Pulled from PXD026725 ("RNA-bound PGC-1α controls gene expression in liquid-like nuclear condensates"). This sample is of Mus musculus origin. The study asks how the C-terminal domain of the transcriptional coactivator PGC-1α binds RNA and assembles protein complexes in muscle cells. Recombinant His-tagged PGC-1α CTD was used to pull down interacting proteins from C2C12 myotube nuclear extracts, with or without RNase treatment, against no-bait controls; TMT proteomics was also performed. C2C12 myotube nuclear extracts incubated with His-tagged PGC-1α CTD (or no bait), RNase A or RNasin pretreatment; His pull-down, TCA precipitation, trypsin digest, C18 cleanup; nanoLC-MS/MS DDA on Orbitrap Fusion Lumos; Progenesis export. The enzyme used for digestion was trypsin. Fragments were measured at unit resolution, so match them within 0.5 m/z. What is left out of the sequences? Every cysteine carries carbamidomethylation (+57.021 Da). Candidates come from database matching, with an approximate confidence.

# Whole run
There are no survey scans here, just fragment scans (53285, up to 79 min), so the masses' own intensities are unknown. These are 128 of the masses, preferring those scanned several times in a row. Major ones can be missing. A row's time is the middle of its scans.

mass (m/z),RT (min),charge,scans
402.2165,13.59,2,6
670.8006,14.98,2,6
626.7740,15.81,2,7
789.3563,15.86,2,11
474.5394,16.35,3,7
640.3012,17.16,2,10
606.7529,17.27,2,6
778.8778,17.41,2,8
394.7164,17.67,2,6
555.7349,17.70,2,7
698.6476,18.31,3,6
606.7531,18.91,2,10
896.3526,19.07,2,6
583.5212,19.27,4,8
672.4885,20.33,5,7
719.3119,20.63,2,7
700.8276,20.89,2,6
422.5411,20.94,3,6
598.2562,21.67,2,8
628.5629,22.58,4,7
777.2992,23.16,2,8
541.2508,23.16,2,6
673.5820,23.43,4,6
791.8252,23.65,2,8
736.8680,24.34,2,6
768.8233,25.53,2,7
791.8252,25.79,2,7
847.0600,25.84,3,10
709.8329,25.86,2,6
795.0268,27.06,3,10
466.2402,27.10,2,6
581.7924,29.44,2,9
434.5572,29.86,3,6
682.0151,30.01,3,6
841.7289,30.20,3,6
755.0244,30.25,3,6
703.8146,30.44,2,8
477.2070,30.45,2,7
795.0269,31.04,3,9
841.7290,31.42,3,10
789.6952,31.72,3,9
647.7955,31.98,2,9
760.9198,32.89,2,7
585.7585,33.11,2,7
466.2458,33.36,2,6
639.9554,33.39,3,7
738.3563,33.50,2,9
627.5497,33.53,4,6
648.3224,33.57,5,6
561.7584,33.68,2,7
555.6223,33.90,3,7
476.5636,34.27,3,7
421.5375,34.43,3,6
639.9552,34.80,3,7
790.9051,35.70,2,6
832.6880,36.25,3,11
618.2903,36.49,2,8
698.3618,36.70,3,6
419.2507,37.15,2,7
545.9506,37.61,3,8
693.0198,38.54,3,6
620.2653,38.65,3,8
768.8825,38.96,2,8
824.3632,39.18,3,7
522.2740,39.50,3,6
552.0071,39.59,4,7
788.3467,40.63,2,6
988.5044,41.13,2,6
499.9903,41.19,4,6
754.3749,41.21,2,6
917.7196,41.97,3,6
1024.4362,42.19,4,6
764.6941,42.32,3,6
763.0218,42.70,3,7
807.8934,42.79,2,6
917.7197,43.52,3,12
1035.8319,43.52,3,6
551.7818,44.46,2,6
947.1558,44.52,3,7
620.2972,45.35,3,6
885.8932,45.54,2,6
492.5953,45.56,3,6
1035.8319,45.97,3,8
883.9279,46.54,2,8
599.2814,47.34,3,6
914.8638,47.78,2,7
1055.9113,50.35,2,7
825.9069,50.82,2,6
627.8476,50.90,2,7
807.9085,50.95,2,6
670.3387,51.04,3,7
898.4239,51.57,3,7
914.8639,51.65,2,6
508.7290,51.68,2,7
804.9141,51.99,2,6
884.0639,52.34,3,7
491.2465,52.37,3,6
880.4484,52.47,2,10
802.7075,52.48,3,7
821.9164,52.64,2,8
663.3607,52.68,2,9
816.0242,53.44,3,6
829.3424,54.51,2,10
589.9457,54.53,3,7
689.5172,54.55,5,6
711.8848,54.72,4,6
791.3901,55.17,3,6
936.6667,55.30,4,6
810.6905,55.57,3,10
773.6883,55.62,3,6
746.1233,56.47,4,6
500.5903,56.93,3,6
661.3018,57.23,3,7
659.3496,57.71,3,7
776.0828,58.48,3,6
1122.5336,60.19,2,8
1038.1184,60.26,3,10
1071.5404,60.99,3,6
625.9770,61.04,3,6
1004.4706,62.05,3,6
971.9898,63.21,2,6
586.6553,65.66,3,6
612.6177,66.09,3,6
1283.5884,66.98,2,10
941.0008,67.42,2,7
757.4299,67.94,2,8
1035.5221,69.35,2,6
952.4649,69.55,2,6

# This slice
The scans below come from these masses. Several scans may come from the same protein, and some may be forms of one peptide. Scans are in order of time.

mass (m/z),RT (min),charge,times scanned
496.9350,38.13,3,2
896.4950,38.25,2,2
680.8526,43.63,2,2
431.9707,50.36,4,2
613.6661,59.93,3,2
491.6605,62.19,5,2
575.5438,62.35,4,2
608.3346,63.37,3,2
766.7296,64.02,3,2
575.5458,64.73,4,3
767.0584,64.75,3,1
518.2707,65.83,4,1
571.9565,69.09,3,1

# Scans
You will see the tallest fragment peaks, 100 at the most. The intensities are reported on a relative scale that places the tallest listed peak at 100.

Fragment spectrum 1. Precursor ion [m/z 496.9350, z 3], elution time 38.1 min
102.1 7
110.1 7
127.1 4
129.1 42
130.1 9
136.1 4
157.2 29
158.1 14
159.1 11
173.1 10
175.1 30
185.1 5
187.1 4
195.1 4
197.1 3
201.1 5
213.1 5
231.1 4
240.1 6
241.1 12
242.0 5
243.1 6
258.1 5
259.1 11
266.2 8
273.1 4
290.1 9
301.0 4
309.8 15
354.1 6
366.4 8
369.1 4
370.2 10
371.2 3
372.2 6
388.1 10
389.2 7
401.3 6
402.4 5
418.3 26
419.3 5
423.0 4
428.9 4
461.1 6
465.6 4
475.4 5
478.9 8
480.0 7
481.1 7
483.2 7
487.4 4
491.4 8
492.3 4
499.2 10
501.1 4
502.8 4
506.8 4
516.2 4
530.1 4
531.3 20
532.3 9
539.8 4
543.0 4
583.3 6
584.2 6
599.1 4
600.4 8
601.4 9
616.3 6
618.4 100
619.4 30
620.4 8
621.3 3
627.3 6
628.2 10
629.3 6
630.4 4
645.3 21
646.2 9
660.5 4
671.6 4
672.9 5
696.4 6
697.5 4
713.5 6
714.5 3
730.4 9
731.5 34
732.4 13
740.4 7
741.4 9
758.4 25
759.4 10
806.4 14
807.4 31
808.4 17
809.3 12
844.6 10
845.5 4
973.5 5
Match: KEEEELISLKDR - secure, 99%
From: Troponin T, cardiac muscle (Tnnt2, P50752)
Ion assignments: 157.2 y1-H2O, 175.1 y1, 240.1 b2-H2O, 241.1 b2-NH3, 258.1 b2, 266.2 y4²⁺, 273.1 y2-NH3, 290.1 y2, 309.8 y5²⁺, 366.4 y6²⁺, 370.2 b3-NH3, 371.2 b3-NH3 M+1, 418.3 y3, 419.3 y3 M+1, 487.4 y8²⁺, 499.2 b4-NH3, 516.2 b4, 531.3 y4, 532.3 y4 M+1, 601.4 y5-NH3, 616.3 y10²⁺, 618.4 y5, 619.4 y5 M+1, 627.3 b5-H2O, 628.2 b5-NH3, 645.3 b5, 646.2 b5 M+1, 731.5 y6, 732.4 y6 M+1, 740.4 b6-H2O, 758.4 b6, 759.4 b6 M+1, 844.6 y7, 845.5 y7 M+1, 973.5 y8

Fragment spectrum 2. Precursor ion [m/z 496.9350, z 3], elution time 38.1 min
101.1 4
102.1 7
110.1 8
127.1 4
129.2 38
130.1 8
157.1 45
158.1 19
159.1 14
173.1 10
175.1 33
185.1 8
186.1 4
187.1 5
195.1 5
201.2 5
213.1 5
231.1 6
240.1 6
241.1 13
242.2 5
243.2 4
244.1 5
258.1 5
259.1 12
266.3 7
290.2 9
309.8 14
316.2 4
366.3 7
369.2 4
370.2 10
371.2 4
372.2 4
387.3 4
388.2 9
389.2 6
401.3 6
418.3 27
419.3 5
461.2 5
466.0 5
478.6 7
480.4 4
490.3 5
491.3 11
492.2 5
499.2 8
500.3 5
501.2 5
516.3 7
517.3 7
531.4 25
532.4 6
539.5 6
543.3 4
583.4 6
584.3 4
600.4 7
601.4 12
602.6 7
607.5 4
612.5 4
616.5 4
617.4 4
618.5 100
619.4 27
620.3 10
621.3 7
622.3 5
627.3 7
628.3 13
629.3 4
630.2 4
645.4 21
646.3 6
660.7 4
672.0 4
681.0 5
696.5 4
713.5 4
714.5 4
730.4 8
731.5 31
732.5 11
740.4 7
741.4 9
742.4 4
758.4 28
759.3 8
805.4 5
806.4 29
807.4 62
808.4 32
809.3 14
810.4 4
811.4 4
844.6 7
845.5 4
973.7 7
Same precursor as scan 1 and at about the same time. The peaks in common include that scan's y4, y5, y5²⁺, y6, y6²⁺, y7, y8 and y10²⁺.
Match: KEEEELISLKDR - secure, 99%
From: Troponin T, cardiac muscle (Tnnt2, P50752)
Ion assignments: 101.1 a1, 157.1 y1-H2O, 175.1 y1, 240.1 b2-H2O, 241.1 b2-NH3, 258.1 b2, 290.2 y2, 309.8 y5²⁺, 366.3 y6²⁺, 369.2 b3-H2O, 370.2 b3-NH3, 387.3 b3, 418.3 y3, 419.3 y3 M+1, 491.3 parent-H2O³⁺, 499.2 b4-NH3, 516.3 b4, 531.4 y4, 532.4 y4 M+1, 601.4 y5-NH3, 616.5 y10²⁺, 618.5 y5, 619.4 y5 M+1, 627.3 b5-H2O, 628.3 b5-NH3, 629.3 b5-NH3 M+1, 645.4 b5, 646.3 b5 M+1, 681.0 y11²⁺, 731.5 y6, 732.5 y6 M+1, 741.4 b6-NH3, 742.4 b6-NH3 M+1, 758.4 b6, 759.3 b6 M+1, 844.6 y7, 845.5 y7 M+1, 973.7 y8

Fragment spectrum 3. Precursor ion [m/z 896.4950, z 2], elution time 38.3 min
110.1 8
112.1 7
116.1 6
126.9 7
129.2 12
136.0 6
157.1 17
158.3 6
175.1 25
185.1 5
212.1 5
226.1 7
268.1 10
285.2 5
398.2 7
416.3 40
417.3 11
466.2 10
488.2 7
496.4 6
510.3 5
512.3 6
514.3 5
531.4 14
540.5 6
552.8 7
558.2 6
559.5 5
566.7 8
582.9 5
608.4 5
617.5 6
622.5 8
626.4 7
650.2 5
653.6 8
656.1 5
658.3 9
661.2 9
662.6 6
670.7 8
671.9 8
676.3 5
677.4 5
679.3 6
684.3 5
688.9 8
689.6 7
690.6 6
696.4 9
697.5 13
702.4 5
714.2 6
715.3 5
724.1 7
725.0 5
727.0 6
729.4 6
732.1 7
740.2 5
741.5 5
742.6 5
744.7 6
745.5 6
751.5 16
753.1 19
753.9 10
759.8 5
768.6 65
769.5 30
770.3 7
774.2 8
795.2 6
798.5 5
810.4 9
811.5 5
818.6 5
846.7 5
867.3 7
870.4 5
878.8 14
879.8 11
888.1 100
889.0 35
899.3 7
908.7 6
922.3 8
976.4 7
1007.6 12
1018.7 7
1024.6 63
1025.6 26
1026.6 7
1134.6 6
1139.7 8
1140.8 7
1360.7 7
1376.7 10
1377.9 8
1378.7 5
Match: RKALAIDHLNEDQLR - secure, 99%
From: Troponin T, cardiac muscle (Tnnt2, P50752)
Ion assignments: 110.1 immonium H, 129.2 a1, 157.1 y1-H2O, 175.1 y1, 268.1 b2-NH3, 285.2 b2, 416.3 y3, 417.3 y3 M+1, 514.3 y4-NH3, 531.4 y4, 540.5 b5, 653.6 b6 or y11-H2O²⁺, 751.5 b7-NH3, 753.1 b13²⁺, 768.6 b7, 769.5 b7 M+1, 818.6 y14²⁺, 1007.6 y8-NH3, 1018.7 b9, 1024.6 y8, 1025.6 y8 M+1, 1139.7 y9, 1376.7 b12, 1377.9 b12 M+1

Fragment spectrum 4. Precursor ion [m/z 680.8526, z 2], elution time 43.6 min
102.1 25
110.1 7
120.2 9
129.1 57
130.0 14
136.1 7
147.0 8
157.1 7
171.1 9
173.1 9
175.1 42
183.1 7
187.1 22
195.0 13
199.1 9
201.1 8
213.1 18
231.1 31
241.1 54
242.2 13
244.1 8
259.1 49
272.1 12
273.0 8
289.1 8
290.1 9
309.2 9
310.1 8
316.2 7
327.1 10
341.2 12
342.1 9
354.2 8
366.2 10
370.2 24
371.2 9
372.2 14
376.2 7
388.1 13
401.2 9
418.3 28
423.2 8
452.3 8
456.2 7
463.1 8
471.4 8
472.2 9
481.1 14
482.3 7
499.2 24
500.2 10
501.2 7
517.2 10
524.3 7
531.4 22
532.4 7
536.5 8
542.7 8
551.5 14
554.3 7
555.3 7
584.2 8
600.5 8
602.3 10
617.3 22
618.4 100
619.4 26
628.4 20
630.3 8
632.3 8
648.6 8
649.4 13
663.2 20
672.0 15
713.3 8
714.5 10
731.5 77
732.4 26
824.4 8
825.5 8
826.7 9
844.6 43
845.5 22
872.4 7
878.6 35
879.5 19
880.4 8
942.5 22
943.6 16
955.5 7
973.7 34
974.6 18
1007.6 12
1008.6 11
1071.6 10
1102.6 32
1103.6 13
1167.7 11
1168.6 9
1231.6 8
Relative to scan 1, this peptide measures about 128.09 Da lighter. The peaks in common include that scan's y2, y3, y4, y5, y6, y6²⁺, y7 and y8. Shifted by that mass: scan 1's b4 to 388.1 (b3 here), b5 to 517.2 (b4 here), b6 to 630.3 (b5 here).
Match: EEEELISLKDR - secure, 99%
From: Troponin T, cardiac muscle (Tnnt2, P50752)
Ion assignments: 102.1 a1, 157.1 y1-H2O, 175.1 y1, 231.1 a2, 241.1 b2-H2O, 259.1 b2, 290.1 y2, 366.2 y6²⁺, 370.2 b3-H2O, 388.1 b3, 418.3 y3, 499.2 b4-H2O, 500.2 b4-H2O M+1, 517.2 b4, 531.4 y4, 532.4 y4 M+1, 602.3 a5, 618.4 y5, 619.4 y5 M+1, 630.3 b5, 672.0 parent-H2O²⁺, 731.5 y6, 732.4 y6 M+1, 844.6 y7, 845.5 y7 M+1, 955.5 y8-H2O, 973.7 y8, 974.6 y8 M+1, 1071.6 b9, 1102.6 y9, 1103.6 y9 M+1, 1231.6 y10

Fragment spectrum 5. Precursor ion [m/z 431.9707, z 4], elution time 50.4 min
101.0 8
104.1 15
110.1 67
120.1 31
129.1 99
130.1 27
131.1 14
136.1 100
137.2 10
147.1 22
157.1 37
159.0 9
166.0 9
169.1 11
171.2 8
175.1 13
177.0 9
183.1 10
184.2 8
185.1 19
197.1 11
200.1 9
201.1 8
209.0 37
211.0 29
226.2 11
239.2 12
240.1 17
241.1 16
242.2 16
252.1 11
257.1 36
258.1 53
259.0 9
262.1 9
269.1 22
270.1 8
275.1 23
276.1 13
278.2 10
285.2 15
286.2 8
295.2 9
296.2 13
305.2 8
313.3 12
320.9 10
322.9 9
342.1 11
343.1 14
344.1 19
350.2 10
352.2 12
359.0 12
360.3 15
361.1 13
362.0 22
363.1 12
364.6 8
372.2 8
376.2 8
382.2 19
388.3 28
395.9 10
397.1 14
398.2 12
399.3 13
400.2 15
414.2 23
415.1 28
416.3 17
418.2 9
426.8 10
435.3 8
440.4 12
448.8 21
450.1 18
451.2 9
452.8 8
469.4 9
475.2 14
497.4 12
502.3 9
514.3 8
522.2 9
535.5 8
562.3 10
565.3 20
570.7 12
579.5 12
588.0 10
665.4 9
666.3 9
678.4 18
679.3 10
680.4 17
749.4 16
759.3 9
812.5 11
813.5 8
Match: KALSNMMHFGGYIQK - secure, 99%
From: Troponin T, cardiac muscle (Tnnt2, P50752)
Ion assignments: 104.1 immonium M, 110.1 immonium H, 120.1 immonium F, 129.1 y1-H2O, 136.1 immonium Y, 147.1 y1, 157.1 b3²⁺, 200.1 b2, 257.1 y2-H2O, 258.1 b5²⁺ or y2-NH3, 275.1 y2, 285.2 a3, 313.3 b3, 388.3 y3, 400.2 b4, 475.2 y8²⁺, 514.3 b5, 588.0 b11²⁺, 665.4 y6, 812.5 y7

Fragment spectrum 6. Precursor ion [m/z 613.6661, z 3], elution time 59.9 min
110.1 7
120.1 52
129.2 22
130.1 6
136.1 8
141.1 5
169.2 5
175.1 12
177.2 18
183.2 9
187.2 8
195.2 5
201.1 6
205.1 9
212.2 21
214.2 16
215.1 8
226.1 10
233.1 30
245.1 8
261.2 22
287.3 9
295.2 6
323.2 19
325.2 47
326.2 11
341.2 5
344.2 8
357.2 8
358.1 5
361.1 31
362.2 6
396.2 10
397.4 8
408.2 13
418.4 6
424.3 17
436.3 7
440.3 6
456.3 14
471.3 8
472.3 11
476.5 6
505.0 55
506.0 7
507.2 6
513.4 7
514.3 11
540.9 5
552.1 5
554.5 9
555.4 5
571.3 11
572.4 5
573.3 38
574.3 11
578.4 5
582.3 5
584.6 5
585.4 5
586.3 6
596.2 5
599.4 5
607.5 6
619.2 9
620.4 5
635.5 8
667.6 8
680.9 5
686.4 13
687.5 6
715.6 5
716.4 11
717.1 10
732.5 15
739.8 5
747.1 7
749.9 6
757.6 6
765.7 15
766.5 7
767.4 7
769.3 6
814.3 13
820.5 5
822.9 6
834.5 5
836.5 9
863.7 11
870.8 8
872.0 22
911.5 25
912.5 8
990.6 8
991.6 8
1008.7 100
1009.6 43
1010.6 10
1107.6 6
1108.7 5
Match: LFM(+15.99)PNLVPPKIPDGER - secure, 99%
From: Troponin T, cardiac muscle (Tnnt2, P50752)
Ion assignments: 120.1 immonium F, 175.1 y1, 233.1 a2, 261.2 b2, 287.3 y5²⁺, 361.1 y3, 362.2 y3 M+1, 408.2 b3, 456.3 y8²⁺, 505.0 y9²⁺, 513.4 b9²⁺, 554.5 y10²⁺, 573.3 y5, 574.3 y5 M+1, 619.2 b5, 686.4 y6, 687.5 y6 M+1, 716.4 y13²⁺, 732.5 b6, 863.7 y15²⁺, 911.5 y8, 912.5 y8 M+1, 1008.7 y9, 1009.6 y9 M+1, 1107.6 y10, 1108.7 y10 M+1

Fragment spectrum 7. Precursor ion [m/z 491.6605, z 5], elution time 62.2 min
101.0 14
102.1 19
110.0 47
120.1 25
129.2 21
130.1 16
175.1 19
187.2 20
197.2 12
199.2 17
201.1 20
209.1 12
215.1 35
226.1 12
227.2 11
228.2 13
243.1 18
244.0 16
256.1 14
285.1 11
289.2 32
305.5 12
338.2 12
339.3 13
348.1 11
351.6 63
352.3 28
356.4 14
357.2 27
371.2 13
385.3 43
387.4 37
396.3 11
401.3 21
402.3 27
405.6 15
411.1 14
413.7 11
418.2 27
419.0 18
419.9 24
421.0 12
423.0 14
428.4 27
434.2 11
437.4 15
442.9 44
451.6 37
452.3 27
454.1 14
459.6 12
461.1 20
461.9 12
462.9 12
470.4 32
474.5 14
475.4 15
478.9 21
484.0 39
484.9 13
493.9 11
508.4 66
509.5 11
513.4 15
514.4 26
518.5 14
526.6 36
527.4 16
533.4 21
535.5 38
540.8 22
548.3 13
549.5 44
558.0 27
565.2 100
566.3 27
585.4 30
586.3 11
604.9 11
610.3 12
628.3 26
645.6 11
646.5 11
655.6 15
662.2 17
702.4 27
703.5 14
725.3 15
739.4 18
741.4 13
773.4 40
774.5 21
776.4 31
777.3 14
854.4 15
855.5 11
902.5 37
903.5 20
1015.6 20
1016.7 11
Match: RVEKDLNELQTLIEAHFENR - secure, 99%
From: Troponin T, cardiac muscle (Tnnt2, P50752)
Ion assignments: 110.0 immonium H, 120.1 immonium F, 175.1 y1, 228.2 a2, 256.1 b2, 289.2 y2, 357.2 a3, 385.3 b3, 387.4 y6²⁺, 418.2 y3, 428.4 b7²⁺, 442.9 b11³⁺, 508.4 y8²⁺, 513.4 b4, 549.5 b9²⁺, 565.2 y4, 566.3 y4 M+1, 585.4 b15³⁺, 628.3 b5, 702.4 y5, 703.5 y5 M+1, 741.4 b6, 773.4 y6, 774.5 y6 M+1, 902.5 y7, 903.5 y7 M+1, 1015.6 y8, 1016.7 y8 M+1

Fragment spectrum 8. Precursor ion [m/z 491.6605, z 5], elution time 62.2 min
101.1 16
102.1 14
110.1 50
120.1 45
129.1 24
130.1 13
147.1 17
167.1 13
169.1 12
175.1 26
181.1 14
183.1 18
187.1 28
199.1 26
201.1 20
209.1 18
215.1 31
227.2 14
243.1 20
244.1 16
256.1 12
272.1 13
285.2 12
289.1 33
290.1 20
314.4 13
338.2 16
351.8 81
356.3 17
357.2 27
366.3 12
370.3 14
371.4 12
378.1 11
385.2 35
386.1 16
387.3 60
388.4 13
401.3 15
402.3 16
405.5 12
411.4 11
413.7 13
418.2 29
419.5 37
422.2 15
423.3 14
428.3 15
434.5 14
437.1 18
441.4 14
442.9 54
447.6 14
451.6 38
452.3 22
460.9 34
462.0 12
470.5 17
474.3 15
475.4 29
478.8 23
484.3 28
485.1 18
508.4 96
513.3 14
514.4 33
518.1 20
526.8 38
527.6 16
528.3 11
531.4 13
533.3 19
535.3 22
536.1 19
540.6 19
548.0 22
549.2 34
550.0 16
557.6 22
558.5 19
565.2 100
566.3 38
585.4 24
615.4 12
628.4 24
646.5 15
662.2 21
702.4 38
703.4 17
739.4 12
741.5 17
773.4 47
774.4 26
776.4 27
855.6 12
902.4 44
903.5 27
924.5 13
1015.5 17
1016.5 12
Same precursor as scan 7 and at about the same time. Shared peaks include scan 7's y3, y4, y5, y6, y6²⁺, y7, y8 and y8²⁺.
Match: RVEKDLNELQTLIEAHFENR - secure, 99%
From: Troponin T, cardiac muscle (Tnnt2, P50752)
Ion assignments: 110.1 immonium H, 120.1 immonium F, 175.1 y1, 256.1 b2, 289.1 y2, 351.8 y5²⁺, 385.2 b3, 387.3 y6²⁺, 418.2 y3, 428.3 b7²⁺, 442.9 b11³⁺, 508.4 y8²⁺, 513.3 b4, 565.2 y4, 566.3 y4 M+1, 615.4 y10²⁺, 628.4 b5, 702.4 y5, 703.4 y5 M+1, 741.5 b6, 773.4 y6, 774.4 y6 M+1, 855.6 b7, 902.4 y7, 903.5 y7 M+1, 1015.5 y8, 1016.5 y8 M+1

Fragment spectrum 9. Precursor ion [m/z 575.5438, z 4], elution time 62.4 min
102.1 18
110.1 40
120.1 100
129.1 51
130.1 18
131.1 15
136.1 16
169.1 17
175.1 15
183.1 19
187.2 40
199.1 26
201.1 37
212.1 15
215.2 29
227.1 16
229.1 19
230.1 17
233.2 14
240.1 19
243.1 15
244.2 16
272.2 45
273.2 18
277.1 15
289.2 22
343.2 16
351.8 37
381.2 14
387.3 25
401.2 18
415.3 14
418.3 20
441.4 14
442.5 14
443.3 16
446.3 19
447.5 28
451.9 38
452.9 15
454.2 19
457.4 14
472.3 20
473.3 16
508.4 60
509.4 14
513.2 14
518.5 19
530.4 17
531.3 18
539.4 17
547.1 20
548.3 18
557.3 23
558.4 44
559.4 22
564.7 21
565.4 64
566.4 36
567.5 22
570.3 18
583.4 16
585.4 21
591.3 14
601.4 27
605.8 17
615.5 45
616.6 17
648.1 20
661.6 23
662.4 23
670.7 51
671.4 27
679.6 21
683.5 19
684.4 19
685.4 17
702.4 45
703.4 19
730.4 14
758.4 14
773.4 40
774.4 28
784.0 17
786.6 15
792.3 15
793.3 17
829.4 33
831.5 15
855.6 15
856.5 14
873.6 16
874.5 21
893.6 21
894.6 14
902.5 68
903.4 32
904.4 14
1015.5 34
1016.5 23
Against scan 7, this peptide measures about 155.12 Da lighter. Shared peaks include scan 7's y2, y3, y4, y5, y6, y7, y8 and y8²⁺.
Match: VEKDLN(+0.98)ELQTLIEAHFENR - probable, 95%
From: Troponin T, cardiac muscle (Tnnt2, P50752)
Ion assignments: 110.1 immonium H, 120.1 immonium F, 175.1 y1, 201.1 a2, 229.1 b2, 272.2 y2-NH3, 289.2 y2, 351.8 y5²⁺, 401.2 y3-NH3, 415.3 b7²⁺, 418.3 y3, 451.9 y7²⁺, 472.3 b4, 508.4 y8²⁺, 565.4 y4, 585.4 b5, 615.5 y10²⁺, 679.6 y11²⁺, 702.4 y5, 703.4 y5 M+1, 773.4 y6, 829.4 b7, 902.5 y7, 903.4 y7 M+1, 1015.5 y8, 1016.5 y8 M+1

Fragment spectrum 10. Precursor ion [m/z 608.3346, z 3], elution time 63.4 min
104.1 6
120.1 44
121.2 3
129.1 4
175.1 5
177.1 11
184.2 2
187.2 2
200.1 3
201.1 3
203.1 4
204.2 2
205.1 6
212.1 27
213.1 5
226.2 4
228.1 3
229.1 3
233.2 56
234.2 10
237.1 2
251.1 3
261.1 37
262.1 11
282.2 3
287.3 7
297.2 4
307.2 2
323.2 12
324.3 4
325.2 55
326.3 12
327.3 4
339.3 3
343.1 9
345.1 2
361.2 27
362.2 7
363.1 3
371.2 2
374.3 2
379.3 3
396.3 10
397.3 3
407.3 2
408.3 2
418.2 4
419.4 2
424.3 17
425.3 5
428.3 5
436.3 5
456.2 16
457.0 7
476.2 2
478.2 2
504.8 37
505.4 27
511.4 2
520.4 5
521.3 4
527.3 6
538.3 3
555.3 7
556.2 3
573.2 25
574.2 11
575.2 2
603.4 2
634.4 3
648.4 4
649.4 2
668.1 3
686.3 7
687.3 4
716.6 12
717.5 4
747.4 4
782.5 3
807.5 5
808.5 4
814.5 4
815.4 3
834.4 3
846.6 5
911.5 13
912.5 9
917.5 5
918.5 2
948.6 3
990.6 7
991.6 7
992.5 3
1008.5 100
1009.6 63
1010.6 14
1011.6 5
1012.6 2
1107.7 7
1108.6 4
Compared with scan 6, this peptide measures about 15.99 Da lighter. Shared peaks include scan 6's y5, y6, y8, y8²⁺, y9, y9²⁺, y10 and y13²⁺. Moved by the same mass, divided by the ion's charge: that scan's b5 to 603.4, b9²⁺ to 505.4.
Match: LFMPNLVPPKIPDGER - secure, 99%
From: Troponin T, cardiac muscle (Tnnt2, P50752)
Ion assignments: 104.1 immonium M, 120.1 immonium F, 175.1 y1, 233.2 a2, 261.1 b2, 343.1 y3-H2O, 361.2 y3, 362.2 y3 M+1, 456.2 y8²⁺, 476.2 y4, 504.8 y9²⁺, 505.4 b9²⁺, 555.3 y5-H2O, 573.2 y5, 574.2 y5 M+1, 603.4 b5, 686.3 y6, 687.3 y6 M+1, 716.6 y13²⁺, 814.5 y7, 911.5 y8, 1008.5 y9, 1107.7 y10, 1108.6 y10 M+1

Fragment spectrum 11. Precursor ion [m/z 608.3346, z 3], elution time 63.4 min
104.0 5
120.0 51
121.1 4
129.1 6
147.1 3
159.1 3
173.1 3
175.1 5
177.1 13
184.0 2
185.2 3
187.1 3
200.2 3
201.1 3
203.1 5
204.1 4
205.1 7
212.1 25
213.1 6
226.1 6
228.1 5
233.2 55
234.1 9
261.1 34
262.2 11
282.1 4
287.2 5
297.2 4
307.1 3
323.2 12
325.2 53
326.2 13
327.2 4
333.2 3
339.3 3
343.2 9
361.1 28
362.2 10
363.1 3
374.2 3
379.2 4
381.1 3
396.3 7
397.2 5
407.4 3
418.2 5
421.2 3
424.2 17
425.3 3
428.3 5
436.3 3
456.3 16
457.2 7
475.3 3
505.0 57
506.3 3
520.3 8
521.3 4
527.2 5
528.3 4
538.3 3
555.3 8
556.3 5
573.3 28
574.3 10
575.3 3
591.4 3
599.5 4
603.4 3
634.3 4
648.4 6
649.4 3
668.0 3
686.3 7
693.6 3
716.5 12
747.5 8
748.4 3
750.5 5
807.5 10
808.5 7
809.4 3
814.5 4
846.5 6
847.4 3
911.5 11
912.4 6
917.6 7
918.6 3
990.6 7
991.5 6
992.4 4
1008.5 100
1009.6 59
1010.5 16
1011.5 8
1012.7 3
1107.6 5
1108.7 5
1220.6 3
The same precursor as scan 10 and at about the same time. Recurring here: scan 10's y6, y7, y8, y8²⁺, y9, y9²⁺, y10 and y13²⁺.
Match: LFMPNLVPPKIPDGER - secure, 99%
From: Troponin T, cardiac muscle (Tnnt2, P50752)
Ion assignments: 104.0 immonium M, 120.0 immonium F, 175.1 y1, 233.2 a2, 261.1 b2, 343.2 y3-H2O, 361.1 y3, 362.2 y3 M+1, 374.2 b3-H2O, 456.3 y8²⁺, 505.0 y9²⁺, 555.3 y5-H2O, 573.3 y5, 574.3 y5 M+1, 603.4 b5, 668.0 y12²⁺, 686.3 y6, 716.5 y13²⁺, 814.5 y7, 911.5 y8, 1008.5 y9, 1107.6 y10, 1220.6 y11

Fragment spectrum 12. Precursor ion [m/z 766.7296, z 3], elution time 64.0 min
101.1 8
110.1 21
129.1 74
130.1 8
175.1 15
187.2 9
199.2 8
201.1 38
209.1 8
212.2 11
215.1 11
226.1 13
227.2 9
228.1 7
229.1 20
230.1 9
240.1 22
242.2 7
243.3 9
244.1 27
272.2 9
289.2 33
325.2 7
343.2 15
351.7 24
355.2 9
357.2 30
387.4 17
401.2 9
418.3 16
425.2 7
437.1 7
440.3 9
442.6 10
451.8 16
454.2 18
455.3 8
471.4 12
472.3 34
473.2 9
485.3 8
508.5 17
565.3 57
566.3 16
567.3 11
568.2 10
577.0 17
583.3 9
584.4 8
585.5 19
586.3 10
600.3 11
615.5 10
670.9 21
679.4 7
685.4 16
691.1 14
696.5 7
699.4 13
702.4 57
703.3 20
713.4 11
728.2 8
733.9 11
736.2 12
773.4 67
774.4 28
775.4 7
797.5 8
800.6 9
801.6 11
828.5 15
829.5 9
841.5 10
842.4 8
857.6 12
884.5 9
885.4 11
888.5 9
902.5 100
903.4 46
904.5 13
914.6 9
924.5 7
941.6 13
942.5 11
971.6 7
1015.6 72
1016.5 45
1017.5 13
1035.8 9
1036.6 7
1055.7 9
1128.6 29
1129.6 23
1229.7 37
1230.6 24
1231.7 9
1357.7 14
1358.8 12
Relative to scan 9, the neutral mass is about 0.98 Da lighter. Shared peaks include scan 9's y5²⁺, y6, y7, y7²⁺, y8, y8²⁺, y10²⁺ and y11²⁺.
Match: VEKDLNELQTLIEAHFENR - secure, 99%
From: Troponin T, cardiac muscle (Tnnt2, P50752)
Ion assignments: 110.1 immonium H, 175.1 y1, 201.1 a2, 229.1 b2, 272.2 y2-NH3, 289.2 y2, 351.7 y5²⁺, 357.2 b3, 387.4 y6²⁺, 401.2 y3-NH3, 418.3 y3, 451.8 y7²⁺, 454.2 b4-H2O, 471.4 b8²⁺, 472.3 b4, 473.2 b4 M+1, 508.5 y8²⁺, 565.3 y4, 566.3 y4 M+1, 577.0 b10-H2O²⁺, 615.5 y10²⁺, 679.4 y11²⁺, 699.4 b6, 702.4 y5, 703.3 y5 M+1, 736.2 y12²⁺, 773.4 y6, 774.4 y6 M+1, 800.6 y13²⁺, 828.5 b7, 829.5 b7 M+1, 857.6 y14²⁺, 884.5 y7-H2O, 885.4 y7-NH3, 902.5 y7, 903.4 y7 M+1, 924.5 b8-NH3, 971.6 y16²⁺, 1015.6 y8, 1016.5 y8 M+1, 1035.8 y17²⁺, 1128.6 y9, 1129.6 y9 M+1, 1229.7 y10, 1230.6 y10 M+1, 1357.7 y11, 1358.8 y11 M+1

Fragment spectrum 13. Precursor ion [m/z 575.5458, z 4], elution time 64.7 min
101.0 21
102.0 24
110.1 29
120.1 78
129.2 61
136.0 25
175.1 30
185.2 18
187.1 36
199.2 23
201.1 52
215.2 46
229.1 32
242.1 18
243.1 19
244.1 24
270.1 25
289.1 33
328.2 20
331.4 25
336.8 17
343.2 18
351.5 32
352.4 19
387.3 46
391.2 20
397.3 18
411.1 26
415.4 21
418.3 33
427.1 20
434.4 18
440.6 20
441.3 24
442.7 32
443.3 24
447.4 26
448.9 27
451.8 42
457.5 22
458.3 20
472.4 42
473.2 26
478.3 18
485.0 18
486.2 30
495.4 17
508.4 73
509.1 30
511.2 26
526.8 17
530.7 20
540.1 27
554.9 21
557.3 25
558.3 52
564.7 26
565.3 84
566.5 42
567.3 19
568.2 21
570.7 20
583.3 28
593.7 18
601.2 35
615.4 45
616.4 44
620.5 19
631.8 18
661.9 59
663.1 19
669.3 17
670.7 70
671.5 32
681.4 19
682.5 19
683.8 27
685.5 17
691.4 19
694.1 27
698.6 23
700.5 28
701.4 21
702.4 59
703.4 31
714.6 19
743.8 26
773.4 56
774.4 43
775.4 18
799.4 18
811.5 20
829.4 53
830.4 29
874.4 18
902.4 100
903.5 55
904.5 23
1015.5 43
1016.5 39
Same precursor as scan 9, but 2 min later. Shared peaks include that scan's y4, y5, y6, y7, y7²⁺, y8, y8²⁺ and y10²⁺.
Match: VEKDLN(+0.98)ELQTLIEAHFENR - probable, 95%
From: Troponin T, cardiac muscle (Tnnt2, P50752)
Ion assignments: 110.1 immonium H, 120.1 immonium F, 175.1 y1, 201.1 a2, 229.1 b2, 289.1 y2, 387.3 y6²⁺, 415.4 b7²⁺, 418.3 y3, 451.8 y7²⁺, 472.4 b4, 508.4 y8²⁺, 564.7 y9²⁺, 565.3 y4, 566.5 y4 M+1, 615.4 y10²⁺, 700.5 b6, 702.4 y5, 703.4 y5 M+1, 773.4 y6, 811.5 b7-H2O, 829.4 b7, 830.4 b7 M+1, 902.4 y7, 903.5 y7 M+1, 1015.5 y8

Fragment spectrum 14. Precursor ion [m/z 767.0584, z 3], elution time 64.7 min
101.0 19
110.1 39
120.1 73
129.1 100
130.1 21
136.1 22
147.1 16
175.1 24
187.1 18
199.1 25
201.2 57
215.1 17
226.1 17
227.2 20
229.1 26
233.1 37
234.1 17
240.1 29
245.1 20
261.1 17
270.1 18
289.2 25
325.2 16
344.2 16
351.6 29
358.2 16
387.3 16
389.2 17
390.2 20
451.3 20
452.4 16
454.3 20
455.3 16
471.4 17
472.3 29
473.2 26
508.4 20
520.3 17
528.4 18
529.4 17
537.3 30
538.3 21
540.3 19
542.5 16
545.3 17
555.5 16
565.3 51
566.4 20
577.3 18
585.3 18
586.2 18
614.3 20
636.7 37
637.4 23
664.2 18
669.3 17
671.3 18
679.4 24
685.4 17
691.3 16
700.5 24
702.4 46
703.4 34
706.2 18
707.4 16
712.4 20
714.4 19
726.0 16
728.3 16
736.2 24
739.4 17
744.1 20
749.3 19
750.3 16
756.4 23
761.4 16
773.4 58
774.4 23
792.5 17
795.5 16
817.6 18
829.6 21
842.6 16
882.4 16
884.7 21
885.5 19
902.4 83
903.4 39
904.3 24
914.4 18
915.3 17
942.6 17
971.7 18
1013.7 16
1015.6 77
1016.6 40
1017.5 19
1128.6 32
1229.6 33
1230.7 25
Same neutral mass as scan 13, at another charge and at about the same time. Recurring here: that scan's y2, y4, y5, y6, y6²⁺, y7, y8 and y8²⁺.
Match: VEKDLN(+0.98)ELQTLIEAHFENR - secure, 98%
From: Troponin T, cardiac muscle (Tnnt2, P50752)
Ion assignments: 110.1 immonium H, 120.1 immonium F, 175.1 y1, 201.2 a2, 229.1 b2, 289.2 y2, 387.3 y6²⁺, 472.3 b4, 508.4 y8²⁺, 565.3 y4, 566.4 y4 M+1, 585.3 b5, 679.4 y11²⁺, 700.5 b6, 702.4 y5, 736.2 y12²⁺, 761.4 parent-H2O³⁺, 773.4 y6, 774.4 y6 M+1, 902.4 y7, 903.4 y7 M+1, 1015.6 y8, 1016.6 y8 M+1, 1128.6 y9, 1229.6 y10, 1230.7 y10 M+1

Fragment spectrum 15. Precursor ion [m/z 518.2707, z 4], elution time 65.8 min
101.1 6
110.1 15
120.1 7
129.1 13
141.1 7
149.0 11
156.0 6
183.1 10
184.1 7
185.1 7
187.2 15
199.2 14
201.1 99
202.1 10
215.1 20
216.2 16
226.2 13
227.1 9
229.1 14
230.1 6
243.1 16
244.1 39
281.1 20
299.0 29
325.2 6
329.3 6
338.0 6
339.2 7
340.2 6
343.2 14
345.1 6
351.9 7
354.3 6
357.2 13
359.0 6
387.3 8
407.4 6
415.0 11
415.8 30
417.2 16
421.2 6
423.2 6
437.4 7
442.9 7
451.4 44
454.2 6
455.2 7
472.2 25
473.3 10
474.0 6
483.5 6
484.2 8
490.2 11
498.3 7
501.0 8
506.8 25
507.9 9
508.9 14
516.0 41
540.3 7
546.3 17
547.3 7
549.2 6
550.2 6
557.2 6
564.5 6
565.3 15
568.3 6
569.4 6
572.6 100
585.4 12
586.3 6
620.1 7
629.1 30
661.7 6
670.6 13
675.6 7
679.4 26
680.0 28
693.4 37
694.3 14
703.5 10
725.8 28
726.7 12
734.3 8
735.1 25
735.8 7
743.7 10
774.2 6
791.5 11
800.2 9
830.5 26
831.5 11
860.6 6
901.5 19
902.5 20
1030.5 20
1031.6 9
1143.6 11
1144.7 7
Match: DLNELQTLIEAHFENRK - secure, 99%
From: Troponin T, cardiac muscle (Tnnt2, P50752)
Ion assignments: 110.1 immonium H, 120.1 immonium F, 201.1 a2, 229.1 b2, 325.2 b3-H2O, 343.2 b3, 415.8 y6²⁺, 417.2 y3, 451.4 y7²⁺, 454.2 b4-H2O, 472.2 b4, 473.3 b4 M+1, 506.8 y8-H2O²⁺, 516.0 y8²⁺, 546.3 y4, 547.3 y4 M+1, 568.3 b5-NH3, 572.6 y9²⁺, 585.4 b10²⁺ or b5, 629.1 y10²⁺, 679.4 y11²⁺, 693.4 y5, 694.3 y5 M+1, 743.7 y12²⁺, 800.2 y13²⁺, 830.5 y6, 831.5 y6 M+1, 901.5 y7, 1030.5 y8, 1031.6 y8 M+1, 1143.6 y9, 1144.7 y9 M+1

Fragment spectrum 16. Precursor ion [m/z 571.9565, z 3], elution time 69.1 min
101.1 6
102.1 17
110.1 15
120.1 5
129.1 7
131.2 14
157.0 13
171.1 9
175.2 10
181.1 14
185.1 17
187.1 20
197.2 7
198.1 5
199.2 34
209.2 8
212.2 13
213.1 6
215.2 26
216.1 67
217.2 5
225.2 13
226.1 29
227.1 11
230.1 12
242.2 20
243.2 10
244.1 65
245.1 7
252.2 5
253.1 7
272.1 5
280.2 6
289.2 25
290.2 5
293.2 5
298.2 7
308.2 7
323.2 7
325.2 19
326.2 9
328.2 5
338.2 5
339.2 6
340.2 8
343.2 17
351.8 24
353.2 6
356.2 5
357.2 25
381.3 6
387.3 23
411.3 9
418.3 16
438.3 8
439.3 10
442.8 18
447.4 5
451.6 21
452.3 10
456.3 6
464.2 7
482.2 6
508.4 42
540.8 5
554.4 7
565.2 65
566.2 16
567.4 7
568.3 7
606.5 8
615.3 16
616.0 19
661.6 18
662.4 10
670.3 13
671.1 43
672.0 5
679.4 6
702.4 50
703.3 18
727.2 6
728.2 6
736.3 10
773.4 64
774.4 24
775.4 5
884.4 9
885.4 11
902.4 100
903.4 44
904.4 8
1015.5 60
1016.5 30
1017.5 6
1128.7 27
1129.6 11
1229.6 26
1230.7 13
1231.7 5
Relative to scan 12, this peptide measures about 584.32 Da lighter. The peaks in common include that scan's y7, y8, y8²⁺, y9, y10, y10²⁺, y11²⁺ and y12²⁺. Moved by the same mass: scan 12's b7 to 244.1 (b2 here).
Match: NELQTLIEAHFENR - secure, 99%
From: Troponin T, cardiac muscle (Tnnt2, P50752)
Ion assignments: 110.1 immonium H, 120.1 immonium F, 175.2 y1, 216.1 a2, 226.1 b2-H2O, 244.1 b2, 272.1 y2-NH3, 289.2 y2, 340.2 b3-NH3, 351.8 y5²⁺, 357.2 b3, 387.3 y6²⁺, 418.3 y3, 442.8 y7-H2O²⁺, 508.4 y8²⁺, 565.2 y4, 566.2 y4 M+1, 606.5 y10-H2O²⁺, 615.3 y10²⁺, 670.3 y11-H2O²⁺, 679.4 y11²⁺, 702.4 y5, 703.3 y5 M+1, 736.3 y12²⁺, 773.4 y6, 774.4 y6 M+1, 884.4 y7-H2O, 885.4 y7-NH3, 902.4 y7, 903.4 y7 M+1, 1015.5 y8, 1016.5 y8 M+1, 1128.7 y9, 1129.6 y9 M+1, 1229.6 y10, 1230.7 y10 M+1

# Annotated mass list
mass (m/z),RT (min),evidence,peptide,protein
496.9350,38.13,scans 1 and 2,KEEEELISLKDR,Tnnt2
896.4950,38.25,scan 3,RKALAIDHLNEDQLR,Tnnt2
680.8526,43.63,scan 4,EEEELISLKDR,Tnnt2
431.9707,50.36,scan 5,KALSNMMHFGGYIQK,Tnnt2
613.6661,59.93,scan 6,LFM(+15.99)PNLVPPKIPDGER,Tnnt2
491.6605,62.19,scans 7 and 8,RVEKDLNELQTLIEAHFENR,Tnnt2
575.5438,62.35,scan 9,VEKDLN(+0.98)ELQTLIEAHFENR,Tnnt2
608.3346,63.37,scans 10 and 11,LFMPNLVPPKIPDGER,Tnnt2
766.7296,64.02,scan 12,VEKDLNELQTLIEAHFENR,Tnnt2
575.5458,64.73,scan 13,VEKDLN(+0.98)ELQTLIEAHFENR,Tnnt2
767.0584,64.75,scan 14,VEKDLN(+0.98)ELQTLIEAHFENR,Tnnt2
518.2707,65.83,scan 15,DLNELQTLIEAHFENRK,Tnnt2
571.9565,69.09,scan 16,NELQTLIEAHFENR,Tnnt2

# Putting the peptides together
- Scans 1, 2, 3, 4, 5, 6, 7, 8, 9, 10, 11, 12, 13, 14, 15 and 16: 9 peptides of Troponin T, cardiac muscle (Tnnt2, P50752). These scans cover residues 82-97, 107-139, 189-203 and 229-243 of its 301 residues.